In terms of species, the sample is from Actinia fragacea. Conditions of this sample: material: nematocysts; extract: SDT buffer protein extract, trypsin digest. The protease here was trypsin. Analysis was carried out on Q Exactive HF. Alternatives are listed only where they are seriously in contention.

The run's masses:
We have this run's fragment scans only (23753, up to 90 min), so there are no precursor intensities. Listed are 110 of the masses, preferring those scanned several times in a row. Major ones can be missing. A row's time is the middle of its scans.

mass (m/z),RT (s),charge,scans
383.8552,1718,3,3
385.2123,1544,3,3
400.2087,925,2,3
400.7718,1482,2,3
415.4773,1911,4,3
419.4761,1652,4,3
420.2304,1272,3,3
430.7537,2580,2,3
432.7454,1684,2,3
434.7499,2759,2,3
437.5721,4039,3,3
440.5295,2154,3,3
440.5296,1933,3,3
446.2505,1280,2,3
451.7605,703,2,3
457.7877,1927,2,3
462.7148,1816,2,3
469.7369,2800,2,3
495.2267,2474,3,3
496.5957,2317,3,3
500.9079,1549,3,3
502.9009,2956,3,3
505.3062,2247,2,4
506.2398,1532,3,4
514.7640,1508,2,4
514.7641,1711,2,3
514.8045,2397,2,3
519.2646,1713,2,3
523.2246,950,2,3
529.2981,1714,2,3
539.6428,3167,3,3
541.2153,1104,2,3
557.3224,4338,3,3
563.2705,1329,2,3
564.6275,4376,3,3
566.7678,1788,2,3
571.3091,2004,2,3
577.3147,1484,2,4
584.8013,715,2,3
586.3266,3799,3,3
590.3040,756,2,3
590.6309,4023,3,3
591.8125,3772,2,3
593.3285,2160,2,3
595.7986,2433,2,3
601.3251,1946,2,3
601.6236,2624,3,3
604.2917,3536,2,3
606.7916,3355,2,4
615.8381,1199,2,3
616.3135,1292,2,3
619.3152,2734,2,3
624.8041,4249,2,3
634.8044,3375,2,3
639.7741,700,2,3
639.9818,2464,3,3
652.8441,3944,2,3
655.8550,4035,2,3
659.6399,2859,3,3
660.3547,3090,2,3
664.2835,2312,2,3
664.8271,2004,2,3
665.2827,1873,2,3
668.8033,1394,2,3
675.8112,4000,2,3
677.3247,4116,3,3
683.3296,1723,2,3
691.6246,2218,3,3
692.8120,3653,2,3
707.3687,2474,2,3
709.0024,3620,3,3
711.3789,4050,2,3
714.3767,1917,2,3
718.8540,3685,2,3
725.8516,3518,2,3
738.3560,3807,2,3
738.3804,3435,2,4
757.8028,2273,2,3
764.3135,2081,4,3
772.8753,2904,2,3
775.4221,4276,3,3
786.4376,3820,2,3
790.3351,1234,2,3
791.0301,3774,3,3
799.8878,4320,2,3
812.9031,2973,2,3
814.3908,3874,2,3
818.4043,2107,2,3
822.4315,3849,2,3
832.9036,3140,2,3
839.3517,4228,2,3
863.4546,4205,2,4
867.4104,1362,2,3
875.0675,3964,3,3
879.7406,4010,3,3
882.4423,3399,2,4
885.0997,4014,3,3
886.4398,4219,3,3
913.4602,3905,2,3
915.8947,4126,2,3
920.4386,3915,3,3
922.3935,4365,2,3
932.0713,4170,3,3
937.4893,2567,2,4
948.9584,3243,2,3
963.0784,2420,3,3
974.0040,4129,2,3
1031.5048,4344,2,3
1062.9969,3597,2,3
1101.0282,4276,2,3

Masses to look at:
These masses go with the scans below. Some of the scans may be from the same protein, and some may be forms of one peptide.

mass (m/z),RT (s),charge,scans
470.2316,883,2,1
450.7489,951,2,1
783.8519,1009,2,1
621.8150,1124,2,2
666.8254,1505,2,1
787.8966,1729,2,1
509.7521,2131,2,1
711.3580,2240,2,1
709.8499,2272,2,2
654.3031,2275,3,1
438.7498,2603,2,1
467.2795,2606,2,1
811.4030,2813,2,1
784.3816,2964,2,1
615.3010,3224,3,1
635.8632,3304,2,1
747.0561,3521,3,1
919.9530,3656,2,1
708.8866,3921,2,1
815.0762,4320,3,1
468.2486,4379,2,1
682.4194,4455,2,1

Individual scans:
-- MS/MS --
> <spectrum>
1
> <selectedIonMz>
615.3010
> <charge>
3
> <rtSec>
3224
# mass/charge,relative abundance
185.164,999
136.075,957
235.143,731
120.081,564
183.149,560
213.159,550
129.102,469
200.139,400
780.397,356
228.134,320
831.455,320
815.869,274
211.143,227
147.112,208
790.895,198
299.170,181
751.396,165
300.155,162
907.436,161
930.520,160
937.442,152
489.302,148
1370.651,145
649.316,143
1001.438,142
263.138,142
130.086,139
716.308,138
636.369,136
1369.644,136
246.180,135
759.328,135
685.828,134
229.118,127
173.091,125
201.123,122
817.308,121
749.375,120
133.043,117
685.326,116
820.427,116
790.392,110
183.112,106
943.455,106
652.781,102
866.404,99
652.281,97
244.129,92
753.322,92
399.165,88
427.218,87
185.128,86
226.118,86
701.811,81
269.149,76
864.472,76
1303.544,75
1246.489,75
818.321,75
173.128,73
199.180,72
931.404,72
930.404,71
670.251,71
Peaks accounted for: none
Hits: unknown

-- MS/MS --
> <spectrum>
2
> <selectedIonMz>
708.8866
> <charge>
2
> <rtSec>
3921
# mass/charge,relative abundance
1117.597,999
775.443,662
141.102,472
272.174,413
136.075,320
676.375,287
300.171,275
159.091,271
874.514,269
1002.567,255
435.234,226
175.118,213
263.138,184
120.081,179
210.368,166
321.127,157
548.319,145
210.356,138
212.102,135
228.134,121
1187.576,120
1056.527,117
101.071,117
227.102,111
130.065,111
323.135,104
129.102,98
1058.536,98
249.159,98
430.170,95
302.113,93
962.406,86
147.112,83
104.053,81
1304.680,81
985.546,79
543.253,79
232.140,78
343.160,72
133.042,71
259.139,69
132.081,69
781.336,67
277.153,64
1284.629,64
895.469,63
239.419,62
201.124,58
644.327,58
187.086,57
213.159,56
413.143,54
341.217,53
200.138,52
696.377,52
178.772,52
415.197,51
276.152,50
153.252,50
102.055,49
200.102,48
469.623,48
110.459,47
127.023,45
Peaks accounted for: 175.12 y1 | 272.17 y2 | 435.23 y3 | 548.32 y4 | 676.38 y5 | 775.44 y6 | 874.51 y7 | 1002.57 y8 | 1117.60 y9 | 300.17 b2 | 415.20 b3 | 543.25 b4 | 985.55 y8-NH3 | 200.14 int QV-CO | 228.13 int QV | 249.16 int LY-CO | 277.15 int LY | 302.11 int WD | 341.22 int VQL | 343.16 int DQV | 430.17 int WDQ | 101.07 imm(Q) | 136.08 imm(Y) | 159.09 imm(W)
Hits: {"IWDQVVQLYPR": 0.99}
From: Protein MON2 homolog (LOC116305458, A0A6P8IVB2, Actinia tenebrosa)

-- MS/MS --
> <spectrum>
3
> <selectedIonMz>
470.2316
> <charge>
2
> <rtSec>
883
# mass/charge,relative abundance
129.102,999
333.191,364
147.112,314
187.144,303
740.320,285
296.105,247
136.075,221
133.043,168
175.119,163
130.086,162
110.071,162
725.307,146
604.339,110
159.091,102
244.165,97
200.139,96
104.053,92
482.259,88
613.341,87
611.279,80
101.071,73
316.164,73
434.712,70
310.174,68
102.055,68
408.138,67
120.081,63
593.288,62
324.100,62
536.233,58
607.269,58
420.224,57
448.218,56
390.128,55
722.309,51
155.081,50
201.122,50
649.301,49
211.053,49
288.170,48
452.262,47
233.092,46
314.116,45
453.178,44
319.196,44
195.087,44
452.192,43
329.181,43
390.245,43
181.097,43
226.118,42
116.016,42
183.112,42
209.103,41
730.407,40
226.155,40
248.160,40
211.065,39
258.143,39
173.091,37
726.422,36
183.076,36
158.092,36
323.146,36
Peaks accounted for: 147.11 y1 | 333.19 y2 | 448.22 y3 | 611.28 y4 | 740.32 y5 | 434.71 y6++ | 200.14 b2 | 329.18 b3 | 607.27 b5 | 129.10 y1-H2O | 130.09 y1-NH3 | 316.16 y2-NH3 | 722.31 y5-H2O | 183.11 b2-NH3 | 390.13 int EYD-H2O | 408.14 int EYD | 536.23 int KEYD | 102.06 imm(E) | 136.08 imm(Y) | 159.09 imm(W)
Hits: {"AKEYDWK": 0.99}
From: Gelsolin-like protein 1 (LOC116300248, A0A6P8IA26, Actinia tenebrosa)

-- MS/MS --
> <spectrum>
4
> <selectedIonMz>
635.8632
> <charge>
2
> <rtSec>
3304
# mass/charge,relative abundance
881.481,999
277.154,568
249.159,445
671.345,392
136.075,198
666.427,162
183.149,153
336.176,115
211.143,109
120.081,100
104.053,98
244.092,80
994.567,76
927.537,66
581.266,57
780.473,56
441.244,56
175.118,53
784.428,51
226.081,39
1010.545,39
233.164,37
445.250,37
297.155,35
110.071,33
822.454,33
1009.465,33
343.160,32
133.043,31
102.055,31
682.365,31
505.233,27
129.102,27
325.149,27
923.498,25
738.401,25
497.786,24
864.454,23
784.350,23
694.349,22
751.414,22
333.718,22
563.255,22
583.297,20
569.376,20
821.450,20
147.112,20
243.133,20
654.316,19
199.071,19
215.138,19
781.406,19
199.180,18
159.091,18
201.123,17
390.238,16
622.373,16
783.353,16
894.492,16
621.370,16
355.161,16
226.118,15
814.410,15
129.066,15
Peaks accounted for: 175.12 y1 | 445.25 y4 | 671.35 y6 | 336.18 y6++ | 784.43 y7 | 881.48 y8 | 441.24 y8++ | 994.57 y9 | 497.79 y9++ | 277.15 b2 | 390.24 b3 | 654.32 y6-NH3 | 864.45 y8-NH3 | 249.16 a2 | 183.15 int IP-CO | 211.14 int IP | 355.16 int PEQ | 102.06 imm(E) | 136.08 imm(Y)
Hits: {"IYIPLPEQAAR": 0.99}
From: vesicle-fusing ATPase (LOC116298552, A0A6P8I6G7, Actinia tenebrosa)

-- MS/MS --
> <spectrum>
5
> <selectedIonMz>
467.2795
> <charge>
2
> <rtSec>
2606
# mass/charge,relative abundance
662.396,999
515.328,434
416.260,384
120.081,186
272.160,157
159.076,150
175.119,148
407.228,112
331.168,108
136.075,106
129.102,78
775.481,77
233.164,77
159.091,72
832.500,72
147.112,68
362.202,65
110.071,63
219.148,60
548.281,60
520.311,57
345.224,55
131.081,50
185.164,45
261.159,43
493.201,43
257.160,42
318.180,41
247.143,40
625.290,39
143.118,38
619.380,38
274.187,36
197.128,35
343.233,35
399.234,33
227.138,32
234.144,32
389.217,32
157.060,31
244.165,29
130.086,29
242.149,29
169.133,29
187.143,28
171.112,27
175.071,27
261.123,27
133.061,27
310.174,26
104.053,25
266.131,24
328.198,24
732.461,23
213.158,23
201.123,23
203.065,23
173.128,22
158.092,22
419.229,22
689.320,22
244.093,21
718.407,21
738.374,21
Peaks accounted for: 175.12 y1 | 274.19 y2 | 345.22 y3 | 416.26 y4 | 515.33 y5 | 662.40 y6 | 775.48 y7 | 832.50 y8 | 159.08 b2 | 272.16 b3 | 419.23 b4 | 158.09 y1-NH3 | 257.16 y2-NH3 | 328.20 y3-NH3 | 399.23 y4-NH3 | 131.08 a2 | 244.17 a3 | 143.12 int GI-CO | 171.11 int GI | 219.15 int FV-CO | 233.16 int IF-CO | 242.15 int VAA | 247.14 int FV | 261.16 int IF | 318.18 int GIF | 389.22 int FVAA | 120.08 imm(F)
Hits: {"TGIFVAAVR": 0.99}
From: Tight junction protein ZO-1-like isoform X1 (LOC116307187, A0A6P8J083, Actinia tenebrosa)

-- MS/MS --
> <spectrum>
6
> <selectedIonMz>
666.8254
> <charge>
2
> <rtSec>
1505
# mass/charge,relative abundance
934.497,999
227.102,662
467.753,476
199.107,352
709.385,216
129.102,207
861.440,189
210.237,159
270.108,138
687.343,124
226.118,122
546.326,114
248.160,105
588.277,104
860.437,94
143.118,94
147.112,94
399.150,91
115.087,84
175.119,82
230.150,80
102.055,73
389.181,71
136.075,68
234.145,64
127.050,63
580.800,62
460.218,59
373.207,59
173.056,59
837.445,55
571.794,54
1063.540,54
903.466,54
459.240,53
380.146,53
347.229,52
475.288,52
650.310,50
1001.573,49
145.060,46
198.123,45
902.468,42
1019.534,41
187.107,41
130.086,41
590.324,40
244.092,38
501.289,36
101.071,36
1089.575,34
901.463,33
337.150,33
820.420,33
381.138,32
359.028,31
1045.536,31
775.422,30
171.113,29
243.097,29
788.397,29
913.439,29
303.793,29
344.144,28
Peaks accounted for: 147.11 y1 | 248.16 y2 | 347.23 y3 | 475.29 y4 | 546.33 y5 | 709.39 y6 | 837.45 y7 | 934.50 y8 | 467.75 y8++ | 1063.54 y9 | 580.80 y10++ | 173.06 b2 | 270.11 b3 | 399.15 b4 | 129.10 y1-H2O | 130.09 y1-NH3 | 230.15 y2-H2O | 820.42 y7-NH3 | 459.24 y8-NH3++ | 1045.54 y9-H2O | 571.79 y10-H2O++ | 381.14 b4-H2O | 145.06 a2 | 198.12 int PQ-CO | 199.11 int PE-CO | 226.12 int PQ | 227.10 int PE | 389.18 int PQY | 460.22 int PQYA | 588.28 int PQYAQ | 687.34 int PQYAQV | 101.07 imm(Q) | 102.06 imm(E) | 136.08 imm(Y)
Hits: {"GDPEPQYAQVTK": 0.99}
From: Tight junction protein ZO-1-like isoform X1 (LOC116307187, A0A6P8J083, Actinia tenebrosa)

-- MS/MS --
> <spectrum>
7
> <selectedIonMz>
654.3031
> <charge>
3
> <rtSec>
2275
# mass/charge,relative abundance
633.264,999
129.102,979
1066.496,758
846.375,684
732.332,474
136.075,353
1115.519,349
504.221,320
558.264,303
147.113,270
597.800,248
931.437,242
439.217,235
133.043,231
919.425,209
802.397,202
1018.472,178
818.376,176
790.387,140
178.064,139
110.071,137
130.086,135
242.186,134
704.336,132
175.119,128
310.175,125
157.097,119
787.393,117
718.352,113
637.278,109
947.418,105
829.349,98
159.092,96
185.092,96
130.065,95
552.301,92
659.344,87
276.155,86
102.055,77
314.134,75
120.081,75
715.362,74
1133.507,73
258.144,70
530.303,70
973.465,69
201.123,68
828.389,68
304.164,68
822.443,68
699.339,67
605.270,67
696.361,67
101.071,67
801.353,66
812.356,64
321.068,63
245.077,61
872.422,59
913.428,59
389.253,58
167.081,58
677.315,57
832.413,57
Peaks accounted for: 147.11 y1 | 276.16 y2 | 439.22 y3 | 552.30 y4 | 715.36 y5 | 802.40 y6 | 931.44 y7 | 1018.47 y8 | 1115.52 y9 | 558.26 y9++ | 504.22 b4 | 633.26 b5 | 732.33 b6 | 846.38 b7 | 129.10 y1-H2O | 130.09 y1-NH3 | 258.14 y2-H2O | 913.43 y7-H2O | 829.35 b7-NH3 | 605.27 a5 | 704.34 a6 | 818.38 a7 | 157.10 int PS-CO | 167.08 int PS-H2O | 185.09 int PS | 245.08 int DE | 314.13 int PSE | 677.32 int PSESYI | 102.06 imm(E) | 136.08 imm(Y)
Hits: {"RTMDEVNPSESYIYEK": 0.99}
From: Tight junction protein ZO-1-like isoform X1 (LOC116307187, A0A6P8J083, Actinia tenebrosa)

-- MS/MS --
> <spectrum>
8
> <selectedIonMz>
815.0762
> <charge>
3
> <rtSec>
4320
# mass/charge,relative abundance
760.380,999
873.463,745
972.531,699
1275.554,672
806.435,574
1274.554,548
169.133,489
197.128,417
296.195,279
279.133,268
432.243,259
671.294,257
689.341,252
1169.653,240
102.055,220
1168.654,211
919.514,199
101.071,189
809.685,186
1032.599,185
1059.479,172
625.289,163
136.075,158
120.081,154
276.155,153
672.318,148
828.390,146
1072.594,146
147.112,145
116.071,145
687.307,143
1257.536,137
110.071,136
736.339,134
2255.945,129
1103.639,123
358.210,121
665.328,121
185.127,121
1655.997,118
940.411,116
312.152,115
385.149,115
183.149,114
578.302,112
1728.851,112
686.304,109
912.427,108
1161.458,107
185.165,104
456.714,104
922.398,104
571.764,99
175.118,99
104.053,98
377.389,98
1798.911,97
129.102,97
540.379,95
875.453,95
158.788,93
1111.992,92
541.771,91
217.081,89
Peaks accounted for: 147.11 y1 | 276.16 y2 | 432.24 y4 | 689.34 y6 | 760.38 y7 | 873.46 y8 | 972.53 y9 | 1168.65 y11 | 358.21 b3 | 665.33 b6 | 828.39 b7 | 1274.55 b11 | 129.10 y1-H2O | 672.32 y6-NH3 | 183.15 a2 | 296.20 int PVV | 312.15 int DPV | 101.07 imm(Q) | 102.06 imm(E) | 120.08 imm(F) | 136.08 imm(Y) | 1169.65 y11 13C | 1275.55 b11 13C
Hits: {"IPFYGSYTETDPVVIAQEGVEK with an M+1 precursor": 0.99}
From: Signal recognition particle 54 kDa protein (LOC116307628, A0A6P8JAB2, Actinia tenebrosa)

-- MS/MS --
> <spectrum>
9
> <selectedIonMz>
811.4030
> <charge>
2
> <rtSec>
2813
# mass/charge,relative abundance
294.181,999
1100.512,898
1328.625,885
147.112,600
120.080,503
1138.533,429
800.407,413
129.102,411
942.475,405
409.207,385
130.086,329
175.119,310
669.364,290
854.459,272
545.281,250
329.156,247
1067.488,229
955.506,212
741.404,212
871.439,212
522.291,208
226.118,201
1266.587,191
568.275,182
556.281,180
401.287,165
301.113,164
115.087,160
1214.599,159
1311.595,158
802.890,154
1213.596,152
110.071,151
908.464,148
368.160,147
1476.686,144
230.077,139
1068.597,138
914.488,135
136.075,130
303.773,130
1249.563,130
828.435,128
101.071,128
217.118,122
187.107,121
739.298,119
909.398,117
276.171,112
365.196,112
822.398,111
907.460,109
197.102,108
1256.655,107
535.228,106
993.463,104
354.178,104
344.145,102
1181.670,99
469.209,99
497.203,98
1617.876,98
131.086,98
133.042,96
Peaks accounted for: 147.11 y1 | 294.18 y2 | 409.21 y3 | 522.29 y4 | 822.40 y7 | 329.16 b3 | 556.28 b5 | 669.36 b6 | 800.41 b7 | 871.44 b8 | 1100.51 b10 | 1213.60 b11 | 1328.63 b12 | 129.10 y1-H2O | 130.09 y1-NH3 | 276.17 y2-H2O | 197.10 b2-NH3 | 1311.60 b12-NH3 | 802.89 p-NH3++ | 230.08 int ND | 301.11 int GDQ | 344.15 int DID | 101.07 imm(Q) | 120.08 imm(F) | 1214.60 b11 13C
Hits: {"RGDQVLMANDIDFK": 0.99}
From: Tight junction protein ZO-1-like isoform X1 (LOC116307187, A0A6P8J083, Actinia tenebrosa)

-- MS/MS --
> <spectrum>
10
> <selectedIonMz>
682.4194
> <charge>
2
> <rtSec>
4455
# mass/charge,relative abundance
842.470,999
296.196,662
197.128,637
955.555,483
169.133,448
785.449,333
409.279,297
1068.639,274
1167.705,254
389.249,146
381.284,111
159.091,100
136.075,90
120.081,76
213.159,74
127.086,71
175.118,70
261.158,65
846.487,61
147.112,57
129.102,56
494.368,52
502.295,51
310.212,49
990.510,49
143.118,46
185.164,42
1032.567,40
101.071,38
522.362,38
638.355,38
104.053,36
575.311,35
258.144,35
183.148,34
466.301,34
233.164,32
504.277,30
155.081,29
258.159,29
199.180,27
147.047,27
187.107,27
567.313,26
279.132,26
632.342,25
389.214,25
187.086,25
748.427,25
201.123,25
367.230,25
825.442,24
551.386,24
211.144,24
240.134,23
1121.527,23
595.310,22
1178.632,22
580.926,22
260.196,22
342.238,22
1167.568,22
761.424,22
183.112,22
Peaks accounted for: 175.12 y1 | 389.25 y3 | 504.28 y4 | 575.31 y5 | 785.45 y7 | 842.47 y8 | 955.56 y9 | 1068.64 y10 | 1167.71 y11 | 197.13 b2 | 296.20 b3 | 409.28 b4 | 522.36 b5 | 825.44 y8-NH3 | 169.13 a2 | 381.28 a4 | 494.37 a5 | 127.09 int GP-CO | 155.08 int GP | 183.15 int PI-CO | 185.16 int VL-CO | 211.14 int PI | 213.16 int VL
Hits: {"PVVLLGPIADITR": 0.99}
From: Tight junction protein ZO-1-like isoform X1 (LOC116307187, A0A6P8J083, Actinia tenebrosa)

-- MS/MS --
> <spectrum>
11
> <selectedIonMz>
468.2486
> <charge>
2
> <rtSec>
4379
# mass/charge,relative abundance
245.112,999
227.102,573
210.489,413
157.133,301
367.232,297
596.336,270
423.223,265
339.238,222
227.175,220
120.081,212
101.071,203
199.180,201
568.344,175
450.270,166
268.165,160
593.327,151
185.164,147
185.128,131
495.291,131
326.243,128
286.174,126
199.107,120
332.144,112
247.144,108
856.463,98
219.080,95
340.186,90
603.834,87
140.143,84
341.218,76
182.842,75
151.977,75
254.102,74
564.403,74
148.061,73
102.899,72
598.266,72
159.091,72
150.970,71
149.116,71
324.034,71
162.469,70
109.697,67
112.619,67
Peaks accounted for: 148.06 y1 | 245.11 y2 | 332.14 y3 | 227.18 b2 | 326.24 b3 | 227.10 y2-H2O | 199.18 a2 | 120.08 imm(F)
Hits: {"ILVFMSPE": 0.99}
From: Uncharacterized protein LOC116306607 isoform X1 (LOC116306607, A0A6P8J3G7, Actinia tenebrosa)

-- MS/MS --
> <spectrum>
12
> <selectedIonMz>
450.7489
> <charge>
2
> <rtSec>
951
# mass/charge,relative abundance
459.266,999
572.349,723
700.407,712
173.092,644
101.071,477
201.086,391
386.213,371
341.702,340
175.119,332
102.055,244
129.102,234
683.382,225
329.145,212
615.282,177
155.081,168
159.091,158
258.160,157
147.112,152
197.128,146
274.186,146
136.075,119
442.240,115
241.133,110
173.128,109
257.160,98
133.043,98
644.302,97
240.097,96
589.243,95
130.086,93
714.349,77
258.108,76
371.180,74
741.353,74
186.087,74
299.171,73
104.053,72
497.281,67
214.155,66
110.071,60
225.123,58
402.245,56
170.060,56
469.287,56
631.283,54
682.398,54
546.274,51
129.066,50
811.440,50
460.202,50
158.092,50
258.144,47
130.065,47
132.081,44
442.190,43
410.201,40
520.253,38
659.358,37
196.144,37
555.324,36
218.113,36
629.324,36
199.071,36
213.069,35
Peaks accounted for: 175.12 y1 | 274.19 y2 | 402.25 y3 | 459.27 y4 | 572.35 y5 | 700.41 y6 | 201.09 b2 | 329.15 b3 | 158.09 y1-NH3 | 257.16 y2-NH3 | 555.32 y5-NH3 | 683.38 y6-NH3 | 811.44 y7-H2O | 173.09 a2 | 186.09 int GQ | 240.10 int EQ-H2O | 258.11 int EQ | 299.17 int QLG | 101.07 imm(Q) | 102.06 imm(E)
Hits: {"AEQLGQVR": 0.99}
From: Tight junction protein ZO-1-like isoform X1 (LOC116307187, A0A6P8J083, Actinia tenebrosa)

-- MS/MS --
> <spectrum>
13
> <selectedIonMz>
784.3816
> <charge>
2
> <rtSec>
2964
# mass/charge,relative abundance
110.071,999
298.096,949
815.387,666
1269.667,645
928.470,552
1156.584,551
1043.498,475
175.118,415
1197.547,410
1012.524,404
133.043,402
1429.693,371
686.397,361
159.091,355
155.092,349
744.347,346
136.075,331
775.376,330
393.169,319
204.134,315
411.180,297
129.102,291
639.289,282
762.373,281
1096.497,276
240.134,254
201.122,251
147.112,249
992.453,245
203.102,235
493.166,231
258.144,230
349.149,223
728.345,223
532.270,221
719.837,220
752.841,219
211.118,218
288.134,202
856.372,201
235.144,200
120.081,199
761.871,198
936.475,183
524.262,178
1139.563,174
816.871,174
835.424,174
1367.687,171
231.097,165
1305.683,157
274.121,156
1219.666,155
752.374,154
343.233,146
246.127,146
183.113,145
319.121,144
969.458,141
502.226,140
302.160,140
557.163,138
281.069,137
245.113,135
Peaks accounted for: 175.12 y1 | 532.27 y4 | 744.35 y6 | 815.39 y7 | 928.47 y8 | 1043.50 y9 | 1156.58 y10 | 1269.67 y11 | 1429.69 y12 | 298.10 b2 | 411.18 b3 | 524.26 b4 | 639.29 b5 | 752.37 b6 | 1139.56 y10-NH3 | 393.17 b3-H2O | 246.13 int C(cam)L-CO | 274.12 int C(cam)L | 110.07 imm(H) | 133.04 imm(C(cam))
Hits: {"HC(cam)LLDIAPDEVER with an M+1 precursor": 0.99}
From: Tight junction protein ZO-1-like isoform X1 (LOC116307187, A0A6P8J083, Actinia tenebrosa)

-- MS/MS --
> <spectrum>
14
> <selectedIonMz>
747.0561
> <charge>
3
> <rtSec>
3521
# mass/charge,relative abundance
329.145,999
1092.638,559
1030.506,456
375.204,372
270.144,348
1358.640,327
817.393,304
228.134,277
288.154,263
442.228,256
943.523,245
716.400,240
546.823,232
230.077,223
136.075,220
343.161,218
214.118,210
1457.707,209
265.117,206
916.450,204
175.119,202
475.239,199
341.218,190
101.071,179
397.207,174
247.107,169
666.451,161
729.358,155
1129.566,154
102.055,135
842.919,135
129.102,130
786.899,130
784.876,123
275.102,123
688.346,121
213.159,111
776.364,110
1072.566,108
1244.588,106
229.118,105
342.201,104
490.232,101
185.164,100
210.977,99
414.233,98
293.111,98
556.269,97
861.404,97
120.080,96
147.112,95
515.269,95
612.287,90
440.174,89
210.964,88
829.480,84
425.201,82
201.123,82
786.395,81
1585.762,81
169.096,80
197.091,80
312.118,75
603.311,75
Peaks accounted for: none
Hits: no peptide assigned

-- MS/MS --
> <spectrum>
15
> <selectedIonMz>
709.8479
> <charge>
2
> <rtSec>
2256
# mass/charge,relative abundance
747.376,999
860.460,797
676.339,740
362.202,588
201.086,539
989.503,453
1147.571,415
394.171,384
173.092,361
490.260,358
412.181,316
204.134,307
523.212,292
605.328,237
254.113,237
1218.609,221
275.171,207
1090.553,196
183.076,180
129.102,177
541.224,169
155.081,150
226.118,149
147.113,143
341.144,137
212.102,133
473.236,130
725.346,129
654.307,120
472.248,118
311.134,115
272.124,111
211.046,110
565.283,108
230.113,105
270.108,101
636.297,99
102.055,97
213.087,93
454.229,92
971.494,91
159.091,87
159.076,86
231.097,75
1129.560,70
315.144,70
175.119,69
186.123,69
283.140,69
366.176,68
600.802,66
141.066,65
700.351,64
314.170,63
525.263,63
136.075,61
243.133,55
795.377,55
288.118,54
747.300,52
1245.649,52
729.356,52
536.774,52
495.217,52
Peaks accounted for: 147.11 y1 | 204.13 y2 | 275.17 y3 | 362.20 y4 | 490.26 y5 | 676.34 y6 | 747.38 y7 | 860.46 y8 | 989.50 y9 | 1090.55 y10 | 1147.57 y11 | 1218.61 y12 | 201.09 b2 | 272.12 b3 | 129.10 y1-H2O | 186.12 y2-H2O | 472.25 y5-H2O | 473.24 y5-NH3 | 971.49 y9-H2O | 536.77 y10-H2O++ | 1129.56 y11-H2O | 565.28 y11-H2O++ | 600.80 y12-H2O++ | 183.08 b2-H2O | 254.11 b3-H2O | 311.13 b4-H2O | 412.18 b5-H2O | 541.22 b6-H2O | 654.31 b7-H2O | 725.35 b8-H2O | 102.06 a1 | 173.09 a2 | 141.07 int GT-H2O | 159.08 int GT | 212.10 int AGT-H2O | 213.09 int TE-H2O | 230.11 int AGT | 231.10 int TE | 243.13 int EL | 270.11 int GTE-H2O | 288.12 int GTE | 314.17 int ELA | 315.14 int WQ | 159.09 imm(W)
Hits: {"EAAGTELAWQSAGK": 0.99}
From: Gelsolin-like protein 1 (LOC116300248, A0A6P8IA26, Actinia tenebrosa)

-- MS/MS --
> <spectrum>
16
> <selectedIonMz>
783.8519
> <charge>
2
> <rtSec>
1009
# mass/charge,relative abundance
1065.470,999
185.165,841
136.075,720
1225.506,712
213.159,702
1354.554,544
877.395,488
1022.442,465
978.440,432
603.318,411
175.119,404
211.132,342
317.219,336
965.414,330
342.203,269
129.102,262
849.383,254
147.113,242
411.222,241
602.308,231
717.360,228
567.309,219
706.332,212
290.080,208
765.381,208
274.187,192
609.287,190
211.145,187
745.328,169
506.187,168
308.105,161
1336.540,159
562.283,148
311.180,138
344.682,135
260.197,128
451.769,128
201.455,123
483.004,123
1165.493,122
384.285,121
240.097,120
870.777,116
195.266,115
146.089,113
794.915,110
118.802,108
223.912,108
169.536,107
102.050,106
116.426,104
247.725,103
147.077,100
Peaks accounted for: 175.12 y1 | 274.19 y2 | 603.32 y5 | 717.36 y6 | 877.40 y7 | 978.44 y8 | 1065.47 y9 | 1225.51 y10 | 1354.55 y11 | 213.16 b2 | 342.20 b3 | 1336.54 y11-H2O | 185.17 a2 | 290.08 int EC(cam)
Hits: {"LVEC(cam)STC(cam)NSNQVR": 0.99}
From: Protein MON2 homolog (LOC116305458, A0A6P8IVB2, Actinia tenebrosa)

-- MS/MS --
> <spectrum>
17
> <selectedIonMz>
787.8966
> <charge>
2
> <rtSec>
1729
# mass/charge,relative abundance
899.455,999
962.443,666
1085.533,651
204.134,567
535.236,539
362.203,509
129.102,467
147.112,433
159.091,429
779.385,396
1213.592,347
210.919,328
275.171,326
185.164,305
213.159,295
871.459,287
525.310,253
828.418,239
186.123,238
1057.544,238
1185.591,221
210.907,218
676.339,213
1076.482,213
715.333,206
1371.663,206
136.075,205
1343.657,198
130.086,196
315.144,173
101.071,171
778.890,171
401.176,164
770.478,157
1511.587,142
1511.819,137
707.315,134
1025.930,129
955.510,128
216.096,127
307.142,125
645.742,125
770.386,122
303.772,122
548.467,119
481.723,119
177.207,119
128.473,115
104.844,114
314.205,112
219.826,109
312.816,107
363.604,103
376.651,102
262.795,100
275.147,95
Relative to scan 15, the neutral mass is about 156.10 Da heavier. The peaks in common include scan 15's y1, y2, y3, y4 and y6.
Peaks accounted for: 147.11 y1 | 204.13 y2 | 275.17 y3 | 362.20 y4 | 676.34 y6 | 715.33 b7 | 828.42 b8 | 899.46 b9 | 1085.53 b10 | 1213.59 b11 | 1371.66 b13 | 129.10 y1-H2O | 130.09 y1-NH3 | 186.12 y2-H2O | 871.46 a9 | 1057.54 a10 | 1185.59 a11 | 1343.66 a13 | 778.89 p-H2O++ | 779.39 p-NH3++ | 216.10 int QS | 315.14 int WQ | 101.07 imm(Q) | 159.09 imm(W)
Hits: {"REAAGTELAWQSAGK": 0.99}
From: Gelsolin-like protein 1 (LOC116300248, A0A6P8IA26, Actinia tenebrosa)

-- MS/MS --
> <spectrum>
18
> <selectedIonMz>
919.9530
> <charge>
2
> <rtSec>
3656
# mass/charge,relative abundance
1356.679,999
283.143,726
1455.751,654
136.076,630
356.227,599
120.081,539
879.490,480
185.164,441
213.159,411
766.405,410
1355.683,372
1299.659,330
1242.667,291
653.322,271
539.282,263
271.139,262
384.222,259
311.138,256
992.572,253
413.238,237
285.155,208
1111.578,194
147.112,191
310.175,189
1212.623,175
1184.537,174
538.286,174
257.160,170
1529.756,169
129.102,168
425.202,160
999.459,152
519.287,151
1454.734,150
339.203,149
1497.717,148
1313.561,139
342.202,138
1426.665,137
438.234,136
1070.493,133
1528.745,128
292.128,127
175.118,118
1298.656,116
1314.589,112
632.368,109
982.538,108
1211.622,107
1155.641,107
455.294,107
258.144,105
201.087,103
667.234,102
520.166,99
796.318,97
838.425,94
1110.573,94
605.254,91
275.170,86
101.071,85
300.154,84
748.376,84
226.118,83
Peaks accounted for: 147.11 y1 | 275.17 y2 | 438.23 y3 | 539.28 y4 | 653.32 y5 | 766.41 y6 | 879.49 y7 | 992.57 y8 | 1155.64 y9 | 1242.67 y10 | 1528.75 y13 | 311.14 b2 | 129.10 y1-H2O | 257.16 y2-H2O | 258.14 y2-NH3 | 667.23 b6-NH3 | 283.14 a2 | 101.07 imm(Q) | 120.08 imm(F) | 136.08 imm(Y) | 1529.76 y13 13C
Hits: {"FYNGDSYIILNTYQK": 0.99}
From: Gelsolin-like protein 1 (LOC116300248, A0A6P8IA26, Actinia tenebrosa)
Likely also present: VGGGIVGSTETFTISGVTR, charge 2, m/z 919.48; its peaks: 175.12 y1 | 271.14 b4 | 384.22 b5 | 519.29 y5 | 632.37 y6 | 1110.57 y10 | 1211.62 y11 | 1298.66 y12 | 1355.68 y13 | 1454.73 y14

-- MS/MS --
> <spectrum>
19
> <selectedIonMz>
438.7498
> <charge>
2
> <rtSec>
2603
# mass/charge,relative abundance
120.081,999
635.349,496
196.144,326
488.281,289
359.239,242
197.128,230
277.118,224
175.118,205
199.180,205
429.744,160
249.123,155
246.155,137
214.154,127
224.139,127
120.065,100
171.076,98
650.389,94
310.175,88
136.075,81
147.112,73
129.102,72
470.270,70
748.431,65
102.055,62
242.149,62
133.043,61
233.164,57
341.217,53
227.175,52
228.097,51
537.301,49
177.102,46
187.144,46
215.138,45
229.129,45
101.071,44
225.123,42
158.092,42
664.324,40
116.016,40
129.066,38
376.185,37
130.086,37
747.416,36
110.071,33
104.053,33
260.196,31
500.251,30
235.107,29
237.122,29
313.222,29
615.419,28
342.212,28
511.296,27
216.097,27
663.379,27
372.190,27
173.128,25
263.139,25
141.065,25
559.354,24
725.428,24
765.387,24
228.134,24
Peaks accounted for: 175.12 y1 | 246.16 y2 | 359.24 y3 | 488.28 y4 | 635.35 y5 | 748.43 y6 | 242.15 b2 | 158.09 y1-NH3 | 229.13 y2-NH3 | 342.21 y3-NH3 | 470.27 y4-H2O | 224.14 b2-H2O | 225.12 b2-NH3 | 372.19 b3-NH3 | 500.25 b4-H2O | 101.07 a1 | 214.15 a2 | 429.74 p-H2O++ | 249.12 int FE-CO | 277.12 int FE | 102.06 imm(E) | 120.08 imm(F)
Hits: {"QLFEIAR": 0.99}
From: vesicle-fusing ATPase (LOC116298552, A0A6P8I6G7, Actinia tenebrosa)

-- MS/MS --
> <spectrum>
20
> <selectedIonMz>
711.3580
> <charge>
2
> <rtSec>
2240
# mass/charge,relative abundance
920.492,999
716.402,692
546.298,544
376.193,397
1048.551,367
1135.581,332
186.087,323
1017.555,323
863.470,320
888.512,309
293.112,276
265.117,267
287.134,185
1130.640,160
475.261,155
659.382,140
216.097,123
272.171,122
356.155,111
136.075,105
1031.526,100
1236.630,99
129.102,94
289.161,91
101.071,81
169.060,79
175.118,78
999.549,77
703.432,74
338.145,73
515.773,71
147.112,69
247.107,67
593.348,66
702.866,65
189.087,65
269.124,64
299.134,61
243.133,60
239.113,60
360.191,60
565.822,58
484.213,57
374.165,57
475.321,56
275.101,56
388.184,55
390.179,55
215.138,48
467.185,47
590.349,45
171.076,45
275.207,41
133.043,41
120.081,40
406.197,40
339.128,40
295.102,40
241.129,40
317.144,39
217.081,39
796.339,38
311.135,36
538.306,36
Peaks accounted for: 175.12 y1 | 289.16 y3 | 376.19 y4 | 475.26 y5 | 546.30 y6 | 659.38 y7 | 716.40 y8 | 863.47 y9 | 920.49 y10 | 1048.55 y11 | 1135.58 y12 | 1236.63 y13 | 186.09 b2 | 287.13 b3 | 374.17 b4 | 1031.53 y11-NH3 | 515.77 y11-H2O++ | 169.06 b2-NH3 | 269.12 b3-H2O | 356.16 b4-H2O | 484.21 b5-H2O | 171.08 int TS-H2O | 189.09 int TS | 216.10 int NT | 299.13 int TSQ-H2O | 317.14 int TSQ | 390.18 int QGFG | 101.07 imm(Q) | 120.08 imm(F)
Hits: {"ANTSQGFGIAVSGGR": 0.99}
From: Tight junction protein ZO-1-like isoform X1 (LOC116307187, A0A6P8J083, Actinia tenebrosa)

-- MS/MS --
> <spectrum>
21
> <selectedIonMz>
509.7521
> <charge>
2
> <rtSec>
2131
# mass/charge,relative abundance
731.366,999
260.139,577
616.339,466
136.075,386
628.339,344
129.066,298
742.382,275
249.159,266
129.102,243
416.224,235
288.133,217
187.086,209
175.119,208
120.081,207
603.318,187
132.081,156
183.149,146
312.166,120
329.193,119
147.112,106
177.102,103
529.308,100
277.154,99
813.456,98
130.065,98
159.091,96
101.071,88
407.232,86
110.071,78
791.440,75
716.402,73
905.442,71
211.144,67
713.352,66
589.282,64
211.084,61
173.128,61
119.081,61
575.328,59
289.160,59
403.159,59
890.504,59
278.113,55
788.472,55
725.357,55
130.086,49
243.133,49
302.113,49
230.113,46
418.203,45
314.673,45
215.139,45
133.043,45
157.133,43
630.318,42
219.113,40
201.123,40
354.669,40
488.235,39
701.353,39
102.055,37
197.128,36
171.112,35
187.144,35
Peaks accounted for: 175.12 y1 | 329.19 y3 | 416.22 y4 | 529.31 y5 | 616.34 y6 | 731.37 y7 | 288.13 b2 | 403.16 b3 | 312.17 y3-NH3 | 713.35 y7-H2O | 260.14 a2 | 159.09 imm(W)
Hits: {"TWDSLSPGR": 0.99}
From: Tight junction protein ZO-1-like isoform X1 (LOC116307187, A0A6P8J083, Actinia tenebrosa)
Likely also present: IYNPIENR, charge 2, m/z 509.77; its peaks: 277.15 b2 | 289.16 y2 | 418.20 y3 | 628.34 y5 | 742.38 y6 | 905.44 y7

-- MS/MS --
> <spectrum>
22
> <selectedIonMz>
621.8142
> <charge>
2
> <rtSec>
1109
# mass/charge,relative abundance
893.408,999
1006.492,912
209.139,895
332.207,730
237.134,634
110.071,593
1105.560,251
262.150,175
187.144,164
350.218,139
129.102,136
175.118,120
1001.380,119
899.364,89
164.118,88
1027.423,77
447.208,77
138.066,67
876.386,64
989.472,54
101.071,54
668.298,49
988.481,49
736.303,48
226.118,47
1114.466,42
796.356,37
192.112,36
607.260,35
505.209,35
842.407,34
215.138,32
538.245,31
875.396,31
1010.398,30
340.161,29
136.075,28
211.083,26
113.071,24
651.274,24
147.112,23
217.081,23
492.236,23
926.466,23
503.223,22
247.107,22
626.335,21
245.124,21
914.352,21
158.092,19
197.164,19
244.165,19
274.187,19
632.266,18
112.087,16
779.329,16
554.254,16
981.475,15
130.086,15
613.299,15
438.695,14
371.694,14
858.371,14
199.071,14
Peaks accounted for: 175.12 y1 | 262.15 y2 | 554.25 y4 | 668.30 y5 | 796.36 y6 | 893.41 y7 | 447.21 y7++ | 1006.49 y8 | 1105.56 y9 | 237.13 b2 | 350.22 b3 | 981.48 b8 | 158.09 y1-NH3 | 245.12 y2-NH3 | 651.27 y5-NH3 | 779.33 y6-NH3 | 875.40 y7-H2O | 876.39 y7-NH3 | 438.70 y7-NH3++ | 988.48 y8-H2O | 989.47 y8-NH3 | 332.21 b3-H2O | 209.14 a2 | 613.30 p-NH3++ | 199.07 int ES-H2O | 217.08 int ES | 226.12 int PQ | 340.16 int PQN | 503.22 int PQNY | 632.27 int PQNYE | 101.07 imm(Q) | 110.07 imm(H) | 112.09 imm(R-NH3) | 136.08 imm(Y)
Hits: {"HVLPQNYESR": 0.99}
From: Gelsolin-like protein 1 (LOC116300248, A0A6P8IA26, Actinia tenebrosa)

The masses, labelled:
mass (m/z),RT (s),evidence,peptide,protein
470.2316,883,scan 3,AKEYDWK,Gelsolin-like protein 1 (A0A6P8IA26)
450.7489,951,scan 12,AEQLGQVR,Tight junction protein ZO-1-like isoform X1 (A0A6P8J083)
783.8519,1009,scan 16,LVEC(cam)STC(cam)NSNQVR,Protein MON2 homolog (A0A6P8IVB2)
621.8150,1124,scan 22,HVLPQNYESR,Gelsolin-like protein 1 (A0A6P8IA26)
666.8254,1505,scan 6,GDPEPQYAQVTK,Tight junction protein ZO-1-like isoform X1 (A0A6P8J083)
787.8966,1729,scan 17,REAAGTELAWQSAGK,Gelsolin-like protein 1 (A0A6P8IA26)
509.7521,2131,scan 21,TWDSLSPGR,Tight junction protein ZO-1-like isoform X1 (A0A6P8J083)
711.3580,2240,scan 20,ANTSQGFGIAVSGGR,Tight junction protein ZO-1-like isoform X1 (A0A6P8J083)
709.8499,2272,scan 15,EAAGTELAWQSAGK,Gelsolin-like protein 1 (A0A6P8IA26)
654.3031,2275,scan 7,RTMDEVNPSESYIYEK,Tight junction protein ZO-1-like isoform X1 (A0A6P8J083)
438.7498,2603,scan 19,QLFEIAR,vesicle-fusing ATPase (A0A6P8I6G7)
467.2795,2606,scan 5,TGIFVAAVR,Tight junction protein ZO-1-like isoform X1 (A0A6P8J083)
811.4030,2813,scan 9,RGDQVLMANDIDFK,Tight junction protein ZO-1-like isoform X1 (A0A6P8J083)
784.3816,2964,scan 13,HC(cam)LLDIAPDEVER with an M+1 precursor,Tight junction protein ZO-1-like isoform X1 (A0A6P8J083)
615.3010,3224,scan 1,unknown,-
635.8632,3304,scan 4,IYIPLPEQAAR,vesicle-fusing ATPase (A0A6P8I6G7)
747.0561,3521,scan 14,unknown,-
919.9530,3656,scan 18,FYNGDSYIILNTYQK,Gelsolin-like protein 1 (A0A6P8IA26)
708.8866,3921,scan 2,IWDQVVQLYPR,Protein MON2 homolog (A0A6P8IVB2)
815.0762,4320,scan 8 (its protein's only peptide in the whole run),IPFYGSYTETDPVVIAQEGVEK with an M+1 precursor,Signal recognition particle 54 kDa protein (A0A6P8JAB2) (rests on one peptide)
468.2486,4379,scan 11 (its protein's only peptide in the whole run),ILVFMSPE,Uncharacterized protein LOC116306607 isoform X1 (A0A6P8J3G7) (rests on one peptide)
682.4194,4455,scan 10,PVVLLGPIADITR,Tight junction protein ZO-1-like isoform X1 (A0A6P8J083)

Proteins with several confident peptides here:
- Scans 2 and 16: 2 peptides of Protein MON2 homolog (LOC116305458, A0A6P8IVB2, Actinia tenebrosa). These scans cover residues 1666-1689 of its 1723 residues.
- Scans 3, 15, 17, 18 and 22: 5 peptides of Gelsolin-like protein 1 (LOC116300248, A0A6P8IA26, Actinia tenebrosa). These scans cover residues 8-14, 31-45, 70-84 and 159-168 of its 366 residues.
- Scans 4 and 19: 2 peptides of vesicle-fusing ATPase (LOC116298552, A0A6P8I6G7, Actinia tenebrosa). These scans cover residues 215-221 and 293-303 of its 441 residues.
- Scans 5, 6, 7, 9, 10, 12, 13, 20 and 21: 9 peptides of Tight junction protein ZO-1-like isoform X1 (LOC116307187, A0A6P8J083, Actinia tenebrosa). These scans cover residues 152-163, 210-225, 233-247, 615-623, 672-680, 692-705, 806-813, 883-895 and 945-957 of its 1685 residues.